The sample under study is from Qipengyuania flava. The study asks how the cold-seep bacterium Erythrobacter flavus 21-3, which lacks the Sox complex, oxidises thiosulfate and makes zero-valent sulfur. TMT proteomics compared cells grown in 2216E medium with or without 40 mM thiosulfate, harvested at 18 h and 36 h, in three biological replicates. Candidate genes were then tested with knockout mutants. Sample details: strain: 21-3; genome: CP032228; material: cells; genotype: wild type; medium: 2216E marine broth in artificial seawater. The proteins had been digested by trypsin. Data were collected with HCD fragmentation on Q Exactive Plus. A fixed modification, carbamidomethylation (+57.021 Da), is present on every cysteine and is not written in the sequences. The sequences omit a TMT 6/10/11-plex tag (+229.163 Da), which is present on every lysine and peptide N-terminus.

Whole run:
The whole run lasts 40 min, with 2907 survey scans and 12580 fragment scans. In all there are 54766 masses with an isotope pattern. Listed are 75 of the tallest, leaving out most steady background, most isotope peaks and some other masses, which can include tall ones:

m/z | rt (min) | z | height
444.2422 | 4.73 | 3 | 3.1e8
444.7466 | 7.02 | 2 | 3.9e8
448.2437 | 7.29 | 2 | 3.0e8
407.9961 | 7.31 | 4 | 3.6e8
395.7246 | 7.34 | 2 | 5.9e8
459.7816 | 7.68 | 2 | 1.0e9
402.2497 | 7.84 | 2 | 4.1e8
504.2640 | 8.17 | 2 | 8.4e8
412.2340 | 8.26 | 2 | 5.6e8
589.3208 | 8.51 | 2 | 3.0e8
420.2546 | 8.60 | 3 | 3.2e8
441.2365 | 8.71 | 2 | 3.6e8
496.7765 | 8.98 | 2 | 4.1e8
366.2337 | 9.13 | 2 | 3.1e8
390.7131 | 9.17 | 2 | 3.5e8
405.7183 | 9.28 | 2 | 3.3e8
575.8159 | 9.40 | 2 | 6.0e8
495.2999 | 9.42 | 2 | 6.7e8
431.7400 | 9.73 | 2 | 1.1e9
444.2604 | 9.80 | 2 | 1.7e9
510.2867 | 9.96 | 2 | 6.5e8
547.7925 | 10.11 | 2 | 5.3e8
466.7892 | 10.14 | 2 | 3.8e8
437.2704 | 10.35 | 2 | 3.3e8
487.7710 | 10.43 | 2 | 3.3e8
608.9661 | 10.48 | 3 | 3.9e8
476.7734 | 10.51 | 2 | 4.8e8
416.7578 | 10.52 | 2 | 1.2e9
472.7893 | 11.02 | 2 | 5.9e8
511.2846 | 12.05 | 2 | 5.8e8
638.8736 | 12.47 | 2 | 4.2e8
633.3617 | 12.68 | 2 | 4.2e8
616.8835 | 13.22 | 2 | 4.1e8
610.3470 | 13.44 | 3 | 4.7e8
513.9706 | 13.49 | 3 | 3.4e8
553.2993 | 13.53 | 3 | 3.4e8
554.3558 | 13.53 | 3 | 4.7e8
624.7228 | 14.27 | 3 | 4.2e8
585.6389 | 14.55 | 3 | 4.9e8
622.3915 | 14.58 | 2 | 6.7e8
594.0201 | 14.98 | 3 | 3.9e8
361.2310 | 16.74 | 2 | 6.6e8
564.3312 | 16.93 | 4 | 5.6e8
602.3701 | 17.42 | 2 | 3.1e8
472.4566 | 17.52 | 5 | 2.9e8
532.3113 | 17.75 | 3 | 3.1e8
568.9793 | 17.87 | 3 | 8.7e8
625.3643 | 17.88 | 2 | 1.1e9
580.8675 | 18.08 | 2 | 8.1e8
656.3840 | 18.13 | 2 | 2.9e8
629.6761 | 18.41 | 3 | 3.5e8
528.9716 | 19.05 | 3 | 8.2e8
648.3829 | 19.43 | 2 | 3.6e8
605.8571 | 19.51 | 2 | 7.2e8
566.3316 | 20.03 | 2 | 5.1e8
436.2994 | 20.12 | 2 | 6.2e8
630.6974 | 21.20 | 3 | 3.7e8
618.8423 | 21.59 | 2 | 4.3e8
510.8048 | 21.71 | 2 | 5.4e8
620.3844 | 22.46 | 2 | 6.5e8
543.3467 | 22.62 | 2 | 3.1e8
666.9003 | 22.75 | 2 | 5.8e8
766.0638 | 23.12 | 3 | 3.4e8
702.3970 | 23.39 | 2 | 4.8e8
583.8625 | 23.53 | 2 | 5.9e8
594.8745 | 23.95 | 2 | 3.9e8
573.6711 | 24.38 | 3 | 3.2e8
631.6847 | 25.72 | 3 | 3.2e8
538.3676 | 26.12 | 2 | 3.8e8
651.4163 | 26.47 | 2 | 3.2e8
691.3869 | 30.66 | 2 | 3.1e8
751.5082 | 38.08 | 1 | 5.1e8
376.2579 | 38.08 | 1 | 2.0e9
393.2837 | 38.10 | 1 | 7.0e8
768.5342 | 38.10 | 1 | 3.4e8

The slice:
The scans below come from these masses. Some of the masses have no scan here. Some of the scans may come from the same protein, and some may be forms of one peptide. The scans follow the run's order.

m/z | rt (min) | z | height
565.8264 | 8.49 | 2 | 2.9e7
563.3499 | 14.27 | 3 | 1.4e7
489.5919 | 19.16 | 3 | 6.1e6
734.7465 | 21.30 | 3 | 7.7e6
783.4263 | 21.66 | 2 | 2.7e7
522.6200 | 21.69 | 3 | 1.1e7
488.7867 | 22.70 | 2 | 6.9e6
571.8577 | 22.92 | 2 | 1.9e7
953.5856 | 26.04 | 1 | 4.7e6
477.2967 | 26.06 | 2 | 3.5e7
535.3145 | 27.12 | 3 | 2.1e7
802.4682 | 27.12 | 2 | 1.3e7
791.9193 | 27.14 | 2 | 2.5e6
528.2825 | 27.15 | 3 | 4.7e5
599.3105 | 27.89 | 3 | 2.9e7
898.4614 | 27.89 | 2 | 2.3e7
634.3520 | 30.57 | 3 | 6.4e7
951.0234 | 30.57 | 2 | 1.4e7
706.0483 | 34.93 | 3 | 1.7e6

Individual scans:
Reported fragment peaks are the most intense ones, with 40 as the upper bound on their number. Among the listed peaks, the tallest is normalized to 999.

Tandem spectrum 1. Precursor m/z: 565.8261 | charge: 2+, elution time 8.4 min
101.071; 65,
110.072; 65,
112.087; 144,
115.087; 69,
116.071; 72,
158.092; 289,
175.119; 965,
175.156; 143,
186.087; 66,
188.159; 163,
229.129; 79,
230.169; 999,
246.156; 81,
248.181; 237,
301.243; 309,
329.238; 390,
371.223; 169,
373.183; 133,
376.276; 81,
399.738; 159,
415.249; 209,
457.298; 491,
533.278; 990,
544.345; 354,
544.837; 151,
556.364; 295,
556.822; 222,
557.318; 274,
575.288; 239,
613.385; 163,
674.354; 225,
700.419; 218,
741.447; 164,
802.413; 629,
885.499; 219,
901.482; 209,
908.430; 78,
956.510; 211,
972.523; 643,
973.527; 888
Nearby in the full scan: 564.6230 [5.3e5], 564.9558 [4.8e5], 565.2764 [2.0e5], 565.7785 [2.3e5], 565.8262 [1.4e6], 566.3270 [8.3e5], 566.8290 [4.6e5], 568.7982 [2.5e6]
Peak annotations:
* 175.119 = y1
* 246.156 = y2
* 575.288 = y6
* 674.354 = y7
* 802.413 = y8
* 329.238 = b1
* 457.298 = b2
* 556.364 = b3
* 613.385 = b4
* 741.447 = b5
* 885.499 = b7
* 158.092 = y1-NH3
* 229.129 = y2-NH3
* 373.183 = y4-NH3
* 301.243 = a1
* 556.822 = prec-H2O^2
* 557.318 = prec-NH3^2
* 186.087 = GQ internal
* 101.071 = imm(Q)
* 112.087 = imm(R-NH3)
* 230.169 = cleaved tag
Top candidate: VQVGQGSAR
Conf.: 99%
From: Arginine biosynthesis bifunctional protein ArgJ (argJ, A0A5P6NBS3, Qipengyuania flava)

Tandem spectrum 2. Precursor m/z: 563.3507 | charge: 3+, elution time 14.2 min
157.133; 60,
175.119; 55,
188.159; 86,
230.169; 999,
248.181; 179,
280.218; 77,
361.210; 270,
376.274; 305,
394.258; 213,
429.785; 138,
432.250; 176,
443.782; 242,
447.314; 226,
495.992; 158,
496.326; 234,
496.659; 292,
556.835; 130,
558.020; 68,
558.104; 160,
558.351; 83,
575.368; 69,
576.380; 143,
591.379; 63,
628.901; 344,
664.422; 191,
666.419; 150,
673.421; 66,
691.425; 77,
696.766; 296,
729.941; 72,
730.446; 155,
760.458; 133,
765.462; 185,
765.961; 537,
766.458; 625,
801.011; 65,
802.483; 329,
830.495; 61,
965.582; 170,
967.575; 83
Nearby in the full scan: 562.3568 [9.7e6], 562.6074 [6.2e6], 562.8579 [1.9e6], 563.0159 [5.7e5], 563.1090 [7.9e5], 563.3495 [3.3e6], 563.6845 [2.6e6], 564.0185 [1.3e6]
Peak annotations:
* 376.274 = y1
* 802.483 = y5
* 628.901 = y7^2
* 664.422 = y8^2
* 361.210 = b1
* 432.250 = b2
* 443.782 = b4^2
* 556.835 = b6^2
* 230.169 = cleaved tag
Top candidate: MAPKPEVTK
Conf.: 99%
From: Cystathionine gamma-synthase family protein (D0Y83_05480, A0A5P6NA11, Qipengyuania flava)

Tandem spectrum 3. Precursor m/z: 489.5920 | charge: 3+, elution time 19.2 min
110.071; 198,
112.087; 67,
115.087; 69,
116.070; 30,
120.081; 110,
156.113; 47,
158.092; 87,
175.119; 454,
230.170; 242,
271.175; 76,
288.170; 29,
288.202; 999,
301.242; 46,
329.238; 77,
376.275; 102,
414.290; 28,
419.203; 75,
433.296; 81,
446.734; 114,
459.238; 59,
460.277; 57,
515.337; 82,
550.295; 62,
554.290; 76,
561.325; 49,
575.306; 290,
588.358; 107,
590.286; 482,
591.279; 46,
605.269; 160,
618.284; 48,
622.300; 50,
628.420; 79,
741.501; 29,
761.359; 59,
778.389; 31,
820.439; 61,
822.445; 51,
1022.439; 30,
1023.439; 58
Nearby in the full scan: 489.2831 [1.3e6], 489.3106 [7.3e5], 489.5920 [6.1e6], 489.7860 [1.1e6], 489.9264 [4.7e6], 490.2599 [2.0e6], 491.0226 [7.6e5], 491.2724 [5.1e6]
Peak annotations:
* 175.119 = y1
* 288.202 = y2
* 550.295 = y4
* 446.734 = y7^2
* 329.238 = b1
* 460.277 = b2
* 575.306 = b3
* 459.238 = b6^2
* 590.286 = b8^2
* 158.092 = y1-NH3
* 271.175 = y2-NH3
* 301.242 = a1
* 419.203 = DRF internal
* 112.087 = imm(R-NH3)
* 120.081 = imm(F)
* 230.170 = cleaved tag
Top candidate: VMDADRFDIR
Conf.: 99%
From: Catalase-peroxidase (katG, A0A3T1CFQ5, Qipengyuania flava)

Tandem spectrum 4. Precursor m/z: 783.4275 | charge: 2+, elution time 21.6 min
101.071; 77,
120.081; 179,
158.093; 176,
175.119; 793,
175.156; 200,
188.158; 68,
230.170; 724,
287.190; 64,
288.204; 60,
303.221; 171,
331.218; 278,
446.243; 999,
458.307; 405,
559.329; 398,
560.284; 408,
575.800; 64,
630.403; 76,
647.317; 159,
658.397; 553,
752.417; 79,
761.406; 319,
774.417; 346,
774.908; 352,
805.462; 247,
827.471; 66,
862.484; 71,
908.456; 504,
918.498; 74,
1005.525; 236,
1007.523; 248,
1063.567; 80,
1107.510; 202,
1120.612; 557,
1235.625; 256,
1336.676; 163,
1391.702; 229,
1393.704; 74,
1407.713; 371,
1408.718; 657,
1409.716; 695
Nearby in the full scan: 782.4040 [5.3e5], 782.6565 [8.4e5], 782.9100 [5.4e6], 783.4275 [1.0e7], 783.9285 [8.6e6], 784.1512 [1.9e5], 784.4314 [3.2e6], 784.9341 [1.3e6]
Peak annotations:
* 175.119 = y1
* 288.204 = y2
* 908.456 = y8
* 1007.523 = y9
* 1120.612 = y10
* 1235.625 = y11
* 331.218 = b1
* 446.243 = b2
* 559.329 = b3
* 658.397 = b4
* 805.462 = b5
* 862.484 = b6
* 1063.567 = b8
* 158.093 = y1-NH3
* 303.221 = a1
* 630.403 = a4
* 774.417 = prec-H2O^2
* 774.908 = prec-NH3^2
* 101.071 = imm(Q)
* 120.081 = imm(F)
* 230.170 = cleaved tag
Top candidate: TDLVFGSNSQLR
Conf.: 99%
From: Catalase-peroxidase (katG, A0A3T1CFQ5, Qipengyuania flava)

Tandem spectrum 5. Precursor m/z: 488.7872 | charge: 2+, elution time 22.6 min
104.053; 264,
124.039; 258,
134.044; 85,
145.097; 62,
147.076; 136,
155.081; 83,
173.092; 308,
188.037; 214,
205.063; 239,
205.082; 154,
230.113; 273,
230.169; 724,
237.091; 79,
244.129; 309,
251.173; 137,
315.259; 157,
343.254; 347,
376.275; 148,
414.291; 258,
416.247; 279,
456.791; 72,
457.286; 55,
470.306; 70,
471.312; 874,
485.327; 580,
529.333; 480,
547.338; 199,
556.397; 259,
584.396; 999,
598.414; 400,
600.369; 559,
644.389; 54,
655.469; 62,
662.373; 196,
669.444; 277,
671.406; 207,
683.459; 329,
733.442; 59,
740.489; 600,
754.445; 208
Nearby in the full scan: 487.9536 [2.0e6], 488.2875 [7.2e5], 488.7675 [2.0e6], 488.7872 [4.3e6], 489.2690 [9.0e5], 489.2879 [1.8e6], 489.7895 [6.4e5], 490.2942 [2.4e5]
Peak annotations:
* 237.091 = y2
* 343.254 = b1
* 471.312 = b2
* 584.396 = b3
* 683.459 = b4
* 740.489 = b5
* 173.092 = y2-CH4SO
* 230.113 = y3-CH4SO
* 315.259 = a1
* 556.397 = a3
* 655.469 = a4
* 456.791 = prec-CH4SO^2
* 104.053 = imm(M)
* 230.169 = cleaved tag
Top candidate: LQLVGM[Oxidation]A
Conf.: 99%
From: Response regulator (D0Y83_06215, A0A222EYL2, Qipengyuania flava)
Looks chimeric with: LAALAMDGNK [z=3] - y1 376.275, b2 414.291, b3 485.327, y3 547.338, b4 598.414, b5 669.444

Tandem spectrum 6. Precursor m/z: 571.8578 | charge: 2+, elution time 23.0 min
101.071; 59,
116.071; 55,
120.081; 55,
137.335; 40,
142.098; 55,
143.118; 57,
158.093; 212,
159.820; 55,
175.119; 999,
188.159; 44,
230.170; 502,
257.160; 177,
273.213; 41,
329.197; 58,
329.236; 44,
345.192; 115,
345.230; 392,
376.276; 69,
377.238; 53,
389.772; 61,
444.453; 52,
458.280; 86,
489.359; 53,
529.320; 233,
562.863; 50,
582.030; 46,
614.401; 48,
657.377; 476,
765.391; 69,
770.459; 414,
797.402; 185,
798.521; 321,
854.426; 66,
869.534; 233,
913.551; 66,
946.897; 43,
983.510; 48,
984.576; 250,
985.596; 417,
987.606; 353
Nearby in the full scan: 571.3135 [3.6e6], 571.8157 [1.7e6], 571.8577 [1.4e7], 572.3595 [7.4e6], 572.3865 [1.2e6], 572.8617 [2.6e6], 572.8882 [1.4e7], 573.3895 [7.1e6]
Peak annotations:
* 175.119 = y1
* 614.401 = y5
* 798.521 = y7
* 345.192 = b1
* 458.280 = b2
* 529.320 = b3
* 657.377 = b4
* 770.459 = b5
* 869.534 = b6
* 158.093 = y1-NH3
* 257.160 = y2-NH3
* 562.863 = prec-H2O^2
* 101.071 = imm(Q)
* 230.170 = cleaved tag
Top candidate: DLAQLVVR
Conf.: 99%
From: Arginine biosynthesis bifunctional protein ArgJ (argJ, A0A5P6NBS3, Qipengyuania flava)

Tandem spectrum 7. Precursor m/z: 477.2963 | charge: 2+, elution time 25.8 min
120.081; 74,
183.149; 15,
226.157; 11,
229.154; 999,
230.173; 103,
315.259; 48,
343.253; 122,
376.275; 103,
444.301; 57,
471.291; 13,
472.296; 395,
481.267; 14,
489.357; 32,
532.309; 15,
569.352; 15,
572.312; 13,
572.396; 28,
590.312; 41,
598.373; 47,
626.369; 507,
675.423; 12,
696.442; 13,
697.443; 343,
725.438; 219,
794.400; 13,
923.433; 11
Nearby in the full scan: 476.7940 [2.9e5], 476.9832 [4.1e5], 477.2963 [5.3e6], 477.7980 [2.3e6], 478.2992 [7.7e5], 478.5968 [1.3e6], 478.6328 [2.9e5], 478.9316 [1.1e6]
Peak annotations:
* 229.154 = y2
* 343.253 = b1
* 472.296 = b2
* 569.352 = b3
* 626.369 = b4
* 725.438 = b5
* 315.259 = a1
* 444.301 = a2
* 598.373 = a4
* 697.443 = a5
Top candidate: LEPGVPL
Conf.: 98%
From: AsnC family transcriptional regulator (putR, A0A222EWA1, Qipengyuania flava)

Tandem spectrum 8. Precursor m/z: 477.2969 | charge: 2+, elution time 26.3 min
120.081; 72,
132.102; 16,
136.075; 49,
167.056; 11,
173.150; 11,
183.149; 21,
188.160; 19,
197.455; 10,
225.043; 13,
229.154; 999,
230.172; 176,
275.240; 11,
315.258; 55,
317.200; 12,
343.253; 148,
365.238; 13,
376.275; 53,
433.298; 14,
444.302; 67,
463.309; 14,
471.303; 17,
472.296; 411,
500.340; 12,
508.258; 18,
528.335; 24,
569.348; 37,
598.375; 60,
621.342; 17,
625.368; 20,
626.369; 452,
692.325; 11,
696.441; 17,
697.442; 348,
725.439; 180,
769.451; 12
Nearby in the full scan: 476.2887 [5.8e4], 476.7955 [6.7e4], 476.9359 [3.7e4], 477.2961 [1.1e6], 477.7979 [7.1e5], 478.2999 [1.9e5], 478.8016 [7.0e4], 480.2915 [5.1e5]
The same precursor as scan 7. The peaks in common include scan 7's b1, b2, b3, b4, b5 and y2.
Peak annotations:
* 132.102 = y1
* 229.154 = y2
* 343.253 = b1
* 472.296 = b2
* 569.348 = b3
* 626.369 = b4
* 725.439 = b5
* 315.258 = a1
* 444.302 = a2
* 598.375 = a4
* 697.442 = a5
Top candidate: LEPGVPL
Conf.: 99%
From: AsnC family transcriptional regulator (putR, A0A222EWA1, Qipengyuania flava)

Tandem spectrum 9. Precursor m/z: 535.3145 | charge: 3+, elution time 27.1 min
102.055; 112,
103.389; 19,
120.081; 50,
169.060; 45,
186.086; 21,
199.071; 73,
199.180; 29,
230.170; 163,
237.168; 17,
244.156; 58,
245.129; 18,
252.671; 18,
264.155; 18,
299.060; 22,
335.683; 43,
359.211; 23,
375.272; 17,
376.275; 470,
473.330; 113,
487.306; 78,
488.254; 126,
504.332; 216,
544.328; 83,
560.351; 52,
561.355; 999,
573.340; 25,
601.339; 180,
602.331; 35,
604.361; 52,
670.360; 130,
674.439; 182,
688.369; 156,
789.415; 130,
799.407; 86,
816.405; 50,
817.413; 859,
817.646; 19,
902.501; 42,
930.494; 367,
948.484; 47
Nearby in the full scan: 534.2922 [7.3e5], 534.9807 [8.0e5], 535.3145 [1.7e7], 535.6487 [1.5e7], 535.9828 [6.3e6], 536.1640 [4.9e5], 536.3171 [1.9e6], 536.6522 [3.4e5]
Peak annotations:
* 376.275 = y1
* 504.332 = y2
* 252.671 = y2^2
* 561.355 = y3
* 674.439 = y4
* 359.211 = b1
* 488.254 = b2
* 601.339 = b3
* 688.369 = b4
* 817.413 = b5
* 930.494 = b6
* 487.306 = y2-NH3
* 244.156 = y2-NH3^2
* 544.328 = y3-NH3
* 670.360 = b4-H2O
* 799.407 = b5-H2O
* 573.340 = a3
* 789.415 = a5
* 902.501 = a6
* 186.086 = GQ internal
* 102.055 = imm(E)
* 230.170 = cleaved tag
Top candidate: EELSELLGQK
Conf.: 99%
From: GTPase Era (era, A0A222ETX4, Qipengyuania flava)

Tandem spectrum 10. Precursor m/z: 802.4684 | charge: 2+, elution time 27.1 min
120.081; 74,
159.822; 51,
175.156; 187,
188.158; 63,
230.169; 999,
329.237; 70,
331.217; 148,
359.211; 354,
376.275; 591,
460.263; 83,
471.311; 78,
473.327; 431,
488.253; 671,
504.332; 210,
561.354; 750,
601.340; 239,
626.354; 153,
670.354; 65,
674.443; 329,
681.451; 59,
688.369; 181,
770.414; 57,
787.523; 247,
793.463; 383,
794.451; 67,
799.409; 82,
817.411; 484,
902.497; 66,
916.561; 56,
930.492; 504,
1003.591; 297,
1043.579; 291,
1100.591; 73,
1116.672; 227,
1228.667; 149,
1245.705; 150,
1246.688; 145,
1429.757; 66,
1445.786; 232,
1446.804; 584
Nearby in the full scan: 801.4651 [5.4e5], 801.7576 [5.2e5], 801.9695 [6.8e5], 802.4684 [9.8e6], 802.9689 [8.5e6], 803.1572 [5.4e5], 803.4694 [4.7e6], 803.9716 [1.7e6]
The same neutral mass as scan 9, in a different charge state and at about the same time. Recurring here: that scan's b3, b4, b5, b6, y1, y2, y3 and y4.
Peak annotations:
* 376.275 = y1
* 504.332 = y2
* 561.354 = y3
* 674.443 = y4
* 787.523 = y5
* 916.561 = y6
* 1003.591 = y7
* 1116.672 = y8
* 1245.705 = y9
* 359.211 = b1
* 488.253 = b2
* 601.340 = b3
* 688.369 = b4
* 817.411 = b5
* 930.492 = b6
* 1043.579 = b7
* 1100.591 = b8
* 1228.667 = b9
* 670.354 = b4-H2O
* 799.409 = b5-H2O
* 331.217 = a1
* 460.263 = a2
* 902.497 = a6
* 793.463 = prec-H2O^2
* 230.169 = cleaved tag
Top candidate: EELSELLGQK
Conf.: 99%
From: GTPase Era (era, A0A222ETX4, Qipengyuania flava)

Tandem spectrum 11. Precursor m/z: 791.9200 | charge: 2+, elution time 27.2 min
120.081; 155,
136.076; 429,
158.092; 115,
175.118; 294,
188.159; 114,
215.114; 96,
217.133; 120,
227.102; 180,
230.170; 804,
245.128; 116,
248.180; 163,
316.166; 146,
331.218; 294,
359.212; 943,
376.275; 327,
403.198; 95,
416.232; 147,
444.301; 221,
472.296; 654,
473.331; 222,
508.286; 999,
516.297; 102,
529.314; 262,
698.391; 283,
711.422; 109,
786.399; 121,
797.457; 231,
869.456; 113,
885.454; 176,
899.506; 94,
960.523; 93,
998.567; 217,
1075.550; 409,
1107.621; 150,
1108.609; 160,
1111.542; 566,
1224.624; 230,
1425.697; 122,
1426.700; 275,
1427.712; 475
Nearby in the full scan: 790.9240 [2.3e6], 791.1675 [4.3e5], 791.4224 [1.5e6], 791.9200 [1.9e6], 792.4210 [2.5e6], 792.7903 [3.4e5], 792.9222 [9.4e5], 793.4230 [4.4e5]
Peak annotations:
* 175.118 = y1
* 508.286 = y4
* 1111.542 = y9
* 1224.624 = y10
* 359.212 = b1
* 472.296 = b2
* 698.391 = b4
* 797.457 = b5
* 960.523 = b6
* 1075.550 = b7
* 158.092 = y1-NH3
* 215.114 = y2-NH3
* 331.218 = a1
* 444.301 = a2
* 227.102 = PE internal
* 136.076 = imm(Y)
* 230.170 = cleaved tag
Top candidate: ELPEVYDYLGR
Conf.: 99%
From: Phosphoadenosine phosphosulphate reductase domain-containing protein (D0Y83_01770, A0A5P6NF46, Qipengyuania flava)

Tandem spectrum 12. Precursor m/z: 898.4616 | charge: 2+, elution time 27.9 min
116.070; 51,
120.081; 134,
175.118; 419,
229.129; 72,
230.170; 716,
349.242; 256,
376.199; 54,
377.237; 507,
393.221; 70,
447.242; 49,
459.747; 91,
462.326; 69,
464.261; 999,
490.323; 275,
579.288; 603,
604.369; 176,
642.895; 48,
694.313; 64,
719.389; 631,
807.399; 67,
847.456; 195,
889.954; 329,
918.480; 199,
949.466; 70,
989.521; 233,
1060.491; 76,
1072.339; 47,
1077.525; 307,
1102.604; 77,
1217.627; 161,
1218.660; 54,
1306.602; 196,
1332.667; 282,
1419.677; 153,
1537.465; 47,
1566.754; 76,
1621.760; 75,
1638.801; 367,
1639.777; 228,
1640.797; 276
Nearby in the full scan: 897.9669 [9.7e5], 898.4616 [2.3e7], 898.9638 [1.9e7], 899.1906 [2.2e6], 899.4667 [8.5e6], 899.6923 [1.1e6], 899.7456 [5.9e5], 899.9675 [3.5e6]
Peak annotations:
* 175.118 = y1
* 393.221 = y3
* 464.261 = y4
* 579.288 = y5
* 694.313 = y6
* 807.399 = y7
* 949.466 = y9
* 1077.525 = y10
* 1306.602 = y12
* 1419.677 = y13
* 377.237 = b1
* 490.323 = b2
* 604.369 = b3
* 719.389 = b4
* 847.456 = b5
* 918.480 = b6
* 989.521 = b7
* 1102.604 = b8
* 1217.627 = b9
* 1332.667 = b10
* 229.129 = y2-NH3
* 376.199 = y3-NH3
* 447.242 = y4-NH3
* 1060.491 = y10-NH3
* 349.242 = a1
* 462.326 = a2
* 889.954 = prec-NH3^2
* 120.081 = imm(F)
* 230.170 = cleaved tag
Top candidate: FLNDQAALDDAFAR
Conf.: 99%
From: Catalase-peroxidase (katG, A0A3T1CFQ5, Qipengyuania flava)

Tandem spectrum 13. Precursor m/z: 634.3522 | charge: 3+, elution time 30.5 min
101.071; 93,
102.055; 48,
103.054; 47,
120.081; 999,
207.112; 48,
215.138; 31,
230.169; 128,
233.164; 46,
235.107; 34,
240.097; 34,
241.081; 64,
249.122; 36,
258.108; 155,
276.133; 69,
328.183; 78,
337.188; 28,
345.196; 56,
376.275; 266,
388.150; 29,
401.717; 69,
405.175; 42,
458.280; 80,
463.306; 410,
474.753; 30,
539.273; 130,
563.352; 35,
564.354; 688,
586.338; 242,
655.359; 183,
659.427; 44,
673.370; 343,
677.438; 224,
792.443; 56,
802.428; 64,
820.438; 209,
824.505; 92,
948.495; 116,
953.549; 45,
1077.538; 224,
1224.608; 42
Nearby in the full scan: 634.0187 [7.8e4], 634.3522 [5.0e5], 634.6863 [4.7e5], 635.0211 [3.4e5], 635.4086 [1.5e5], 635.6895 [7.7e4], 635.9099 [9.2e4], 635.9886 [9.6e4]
Peak annotations:
* 376.275 = y1
* 463.306 = y2
* 564.354 = y3
* 677.438 = y4
* 824.505 = y5
* 953.549 = y6
* 345.196 = b1
* 458.280 = b2
* 586.338 = b3
* 673.370 = b4
* 820.438 = b5
* 948.495 = b6
* 1077.538 = b7
* 1224.608 = b8
* 659.427 = y4-H2O
* 655.359 = b4-H2O
* 802.428 = b5-H2O
* 792.443 = a5
* 207.112 = SF-CO internal
* 215.138 = LT internal
* 235.107 = SF internal
* 240.097 = QE-H2O internal
* 258.108 = QE internal
* 276.133 = FQ internal
* 405.175 = FQE internal
* 101.071 = imm(Q)
* 102.055 = imm(E)
* 120.081 = imm(F)
* 230.169 = cleaved tag
Top candidate: DLQSFQEFLTSK
Conf.: 99%
From: AsnC family transcriptional regulator (putR, A0A222EWA1, Qipengyuania flava)

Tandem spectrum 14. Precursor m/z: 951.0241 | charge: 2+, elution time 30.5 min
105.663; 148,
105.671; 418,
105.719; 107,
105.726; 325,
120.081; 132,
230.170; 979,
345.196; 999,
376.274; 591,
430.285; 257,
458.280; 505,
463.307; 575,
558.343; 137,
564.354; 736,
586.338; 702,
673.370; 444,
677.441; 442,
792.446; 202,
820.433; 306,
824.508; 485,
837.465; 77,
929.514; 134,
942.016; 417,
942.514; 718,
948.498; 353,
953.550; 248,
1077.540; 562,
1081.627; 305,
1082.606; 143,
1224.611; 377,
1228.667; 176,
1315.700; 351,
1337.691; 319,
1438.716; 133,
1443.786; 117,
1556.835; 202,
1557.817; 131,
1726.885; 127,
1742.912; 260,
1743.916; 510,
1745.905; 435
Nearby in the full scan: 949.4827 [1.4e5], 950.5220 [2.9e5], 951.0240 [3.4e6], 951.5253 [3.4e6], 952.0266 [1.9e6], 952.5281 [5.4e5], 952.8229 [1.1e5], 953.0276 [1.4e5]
The same neutral mass as scan 13, at another charge and at about the same time. Shared peaks include that scan's b7, b8, y1, y2, y3, y4, y5 and y6.
Peak annotations:
* 376.274 = y1
* 463.307 = y2
* 564.354 = y3
* 677.441 = y4
* 824.508 = y5
* 953.550 = y6
* 1228.667 = y8
* 1315.700 = y9
* 1556.835 = y11
* 345.196 = b1
* 458.280 = b2
* 586.338 = b3
* 673.370 = b4
* 820.433 = b5
* 948.498 = b6
* 1077.540 = b7
* 1224.611 = b8
* 1337.691 = b9
* 430.285 = a2
* 558.343 = a3
* 792.446 = a5
* 942.016 = prec-H2O^2
* 942.514 = prec-NH3^2
* 120.081 = imm(F)
* 230.170 = cleaved tag
Top candidate: DLQSFQEFLTSK
Conf.: 99%
From: AsnC family transcriptional regulator (putR, A0A222EWA1, Qipengyuania flava)

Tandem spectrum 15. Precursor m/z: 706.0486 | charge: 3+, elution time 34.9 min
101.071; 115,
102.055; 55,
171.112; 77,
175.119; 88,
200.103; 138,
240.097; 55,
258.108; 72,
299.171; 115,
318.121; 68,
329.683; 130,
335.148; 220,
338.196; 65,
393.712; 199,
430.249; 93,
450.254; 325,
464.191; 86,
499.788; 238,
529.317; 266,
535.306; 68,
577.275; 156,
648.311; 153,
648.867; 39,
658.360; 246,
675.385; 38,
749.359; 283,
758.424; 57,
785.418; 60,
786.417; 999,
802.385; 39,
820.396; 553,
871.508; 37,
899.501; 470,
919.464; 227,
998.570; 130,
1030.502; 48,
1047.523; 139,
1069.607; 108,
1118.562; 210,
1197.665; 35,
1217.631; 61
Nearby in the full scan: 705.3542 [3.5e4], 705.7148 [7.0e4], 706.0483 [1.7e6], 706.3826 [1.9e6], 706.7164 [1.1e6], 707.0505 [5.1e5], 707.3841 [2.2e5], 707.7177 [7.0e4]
Peak annotations:
* 175.119 = y1
* 335.148 = y2
* 464.191 = y3
* 577.275 = y4
* 648.311 = y5
* 749.359 = y6
* 820.396 = y7
* 919.464 = y8
* 1047.523 = y9
* 1118.562 = y10
* 1217.631 = y11
* 430.249 = b2
* 529.317 = b3
* 658.360 = b4
* 786.417 = b5
* 899.501 = b6
* 998.570 = b7
* 1069.607 = b8
* 1197.665 = b9
* 318.121 = y2-NH3
* 802.385 = y7-H2O
* 1030.502 = y9-NH3
* 758.424 = a5
* 871.508 = a6
* 171.112 = AV internal
* 200.103 = AQ internal
* 240.097 = EQ-H2O internal
* 258.108 = EQ internal
* 299.171 = VAQ internal
* 101.071 = imm(Q)
* 102.055 = imm(E)
Top candidate: EAVEQIVAQVATALECR
Conf.: 99%
From: Arginine biosynthesis bifunctional protein ArgJ (argJ, A0A5P6NBS3, Qipengyuania flava)

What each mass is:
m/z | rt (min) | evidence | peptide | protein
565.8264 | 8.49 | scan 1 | VQVGQGSAR | argJ
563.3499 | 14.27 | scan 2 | MAPKPEVTK | Cystathionine gamma-synthase family protein (A0A5P6NA11)
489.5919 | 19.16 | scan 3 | VMDADRFDIR | katG
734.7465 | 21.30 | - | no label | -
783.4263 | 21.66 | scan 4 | TDLVFGSNSQLR | katG
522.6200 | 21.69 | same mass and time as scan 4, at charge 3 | TDLVFGSNSQLR | katG
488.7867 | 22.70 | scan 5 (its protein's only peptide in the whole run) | LQLVGM[Oxidation]A | Response regulator (A0A222EYL2) (rests on one peptide)
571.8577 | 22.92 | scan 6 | DLAQLVVR | argJ
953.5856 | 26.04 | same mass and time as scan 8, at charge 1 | LEPGVPL | putR
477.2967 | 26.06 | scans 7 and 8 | LEPGVPL | putR
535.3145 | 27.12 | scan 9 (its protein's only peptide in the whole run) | EELSELLGQK | era (rests on one peptide)
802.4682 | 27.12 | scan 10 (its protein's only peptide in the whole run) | EELSELLGQK | era (rests on one peptide)
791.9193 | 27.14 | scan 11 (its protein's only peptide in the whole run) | ELPEVYDYLGR | Phosphoadenosine phosphosulphate reductase domain-containing protein (A0A5P6NF46) (rests on one peptide)
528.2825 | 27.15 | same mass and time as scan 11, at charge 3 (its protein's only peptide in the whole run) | ELPEVYDYLGR | Phosphoadenosine phosphosulphate reductase domain-containing protein (A0A5P6NF46) (rests on one peptide)
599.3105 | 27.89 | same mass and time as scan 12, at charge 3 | FLNDQAALDDAFAR | katG
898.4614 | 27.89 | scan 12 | FLNDQAALDDAFAR | katG
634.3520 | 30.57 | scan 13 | DLQSFQEFLTSK | putR
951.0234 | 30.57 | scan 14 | DLQSFQEFLTSK | putR
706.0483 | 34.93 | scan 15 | EAVEQIVAQVATALECR | argJ

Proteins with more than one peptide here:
- Scans 1, 6 and 15: 3 peptides of Arginine biosynthesis bifunctional protein ArgJ (argJ, A0A5P6NBS3, Qipengyuania flava). These scans cover residues 68-76, 95-111 and 270-277 of its 408 residues.
- Scans 3, 4 and 12: 3 peptides of Catalase-peroxidase (katG, A0A3T1CFQ5, Qipengyuania flava). These scans cover residues 396-409, 686-697 and 723-732 of its 738 residues.
- Scans 7, 8, 13 and 14: 2 peptides of AsnC family transcriptional regulator (putR, A0A222EWA1, Qipengyuania flava). These scans cover residues 115-126 and 147-153 of its 153 residues.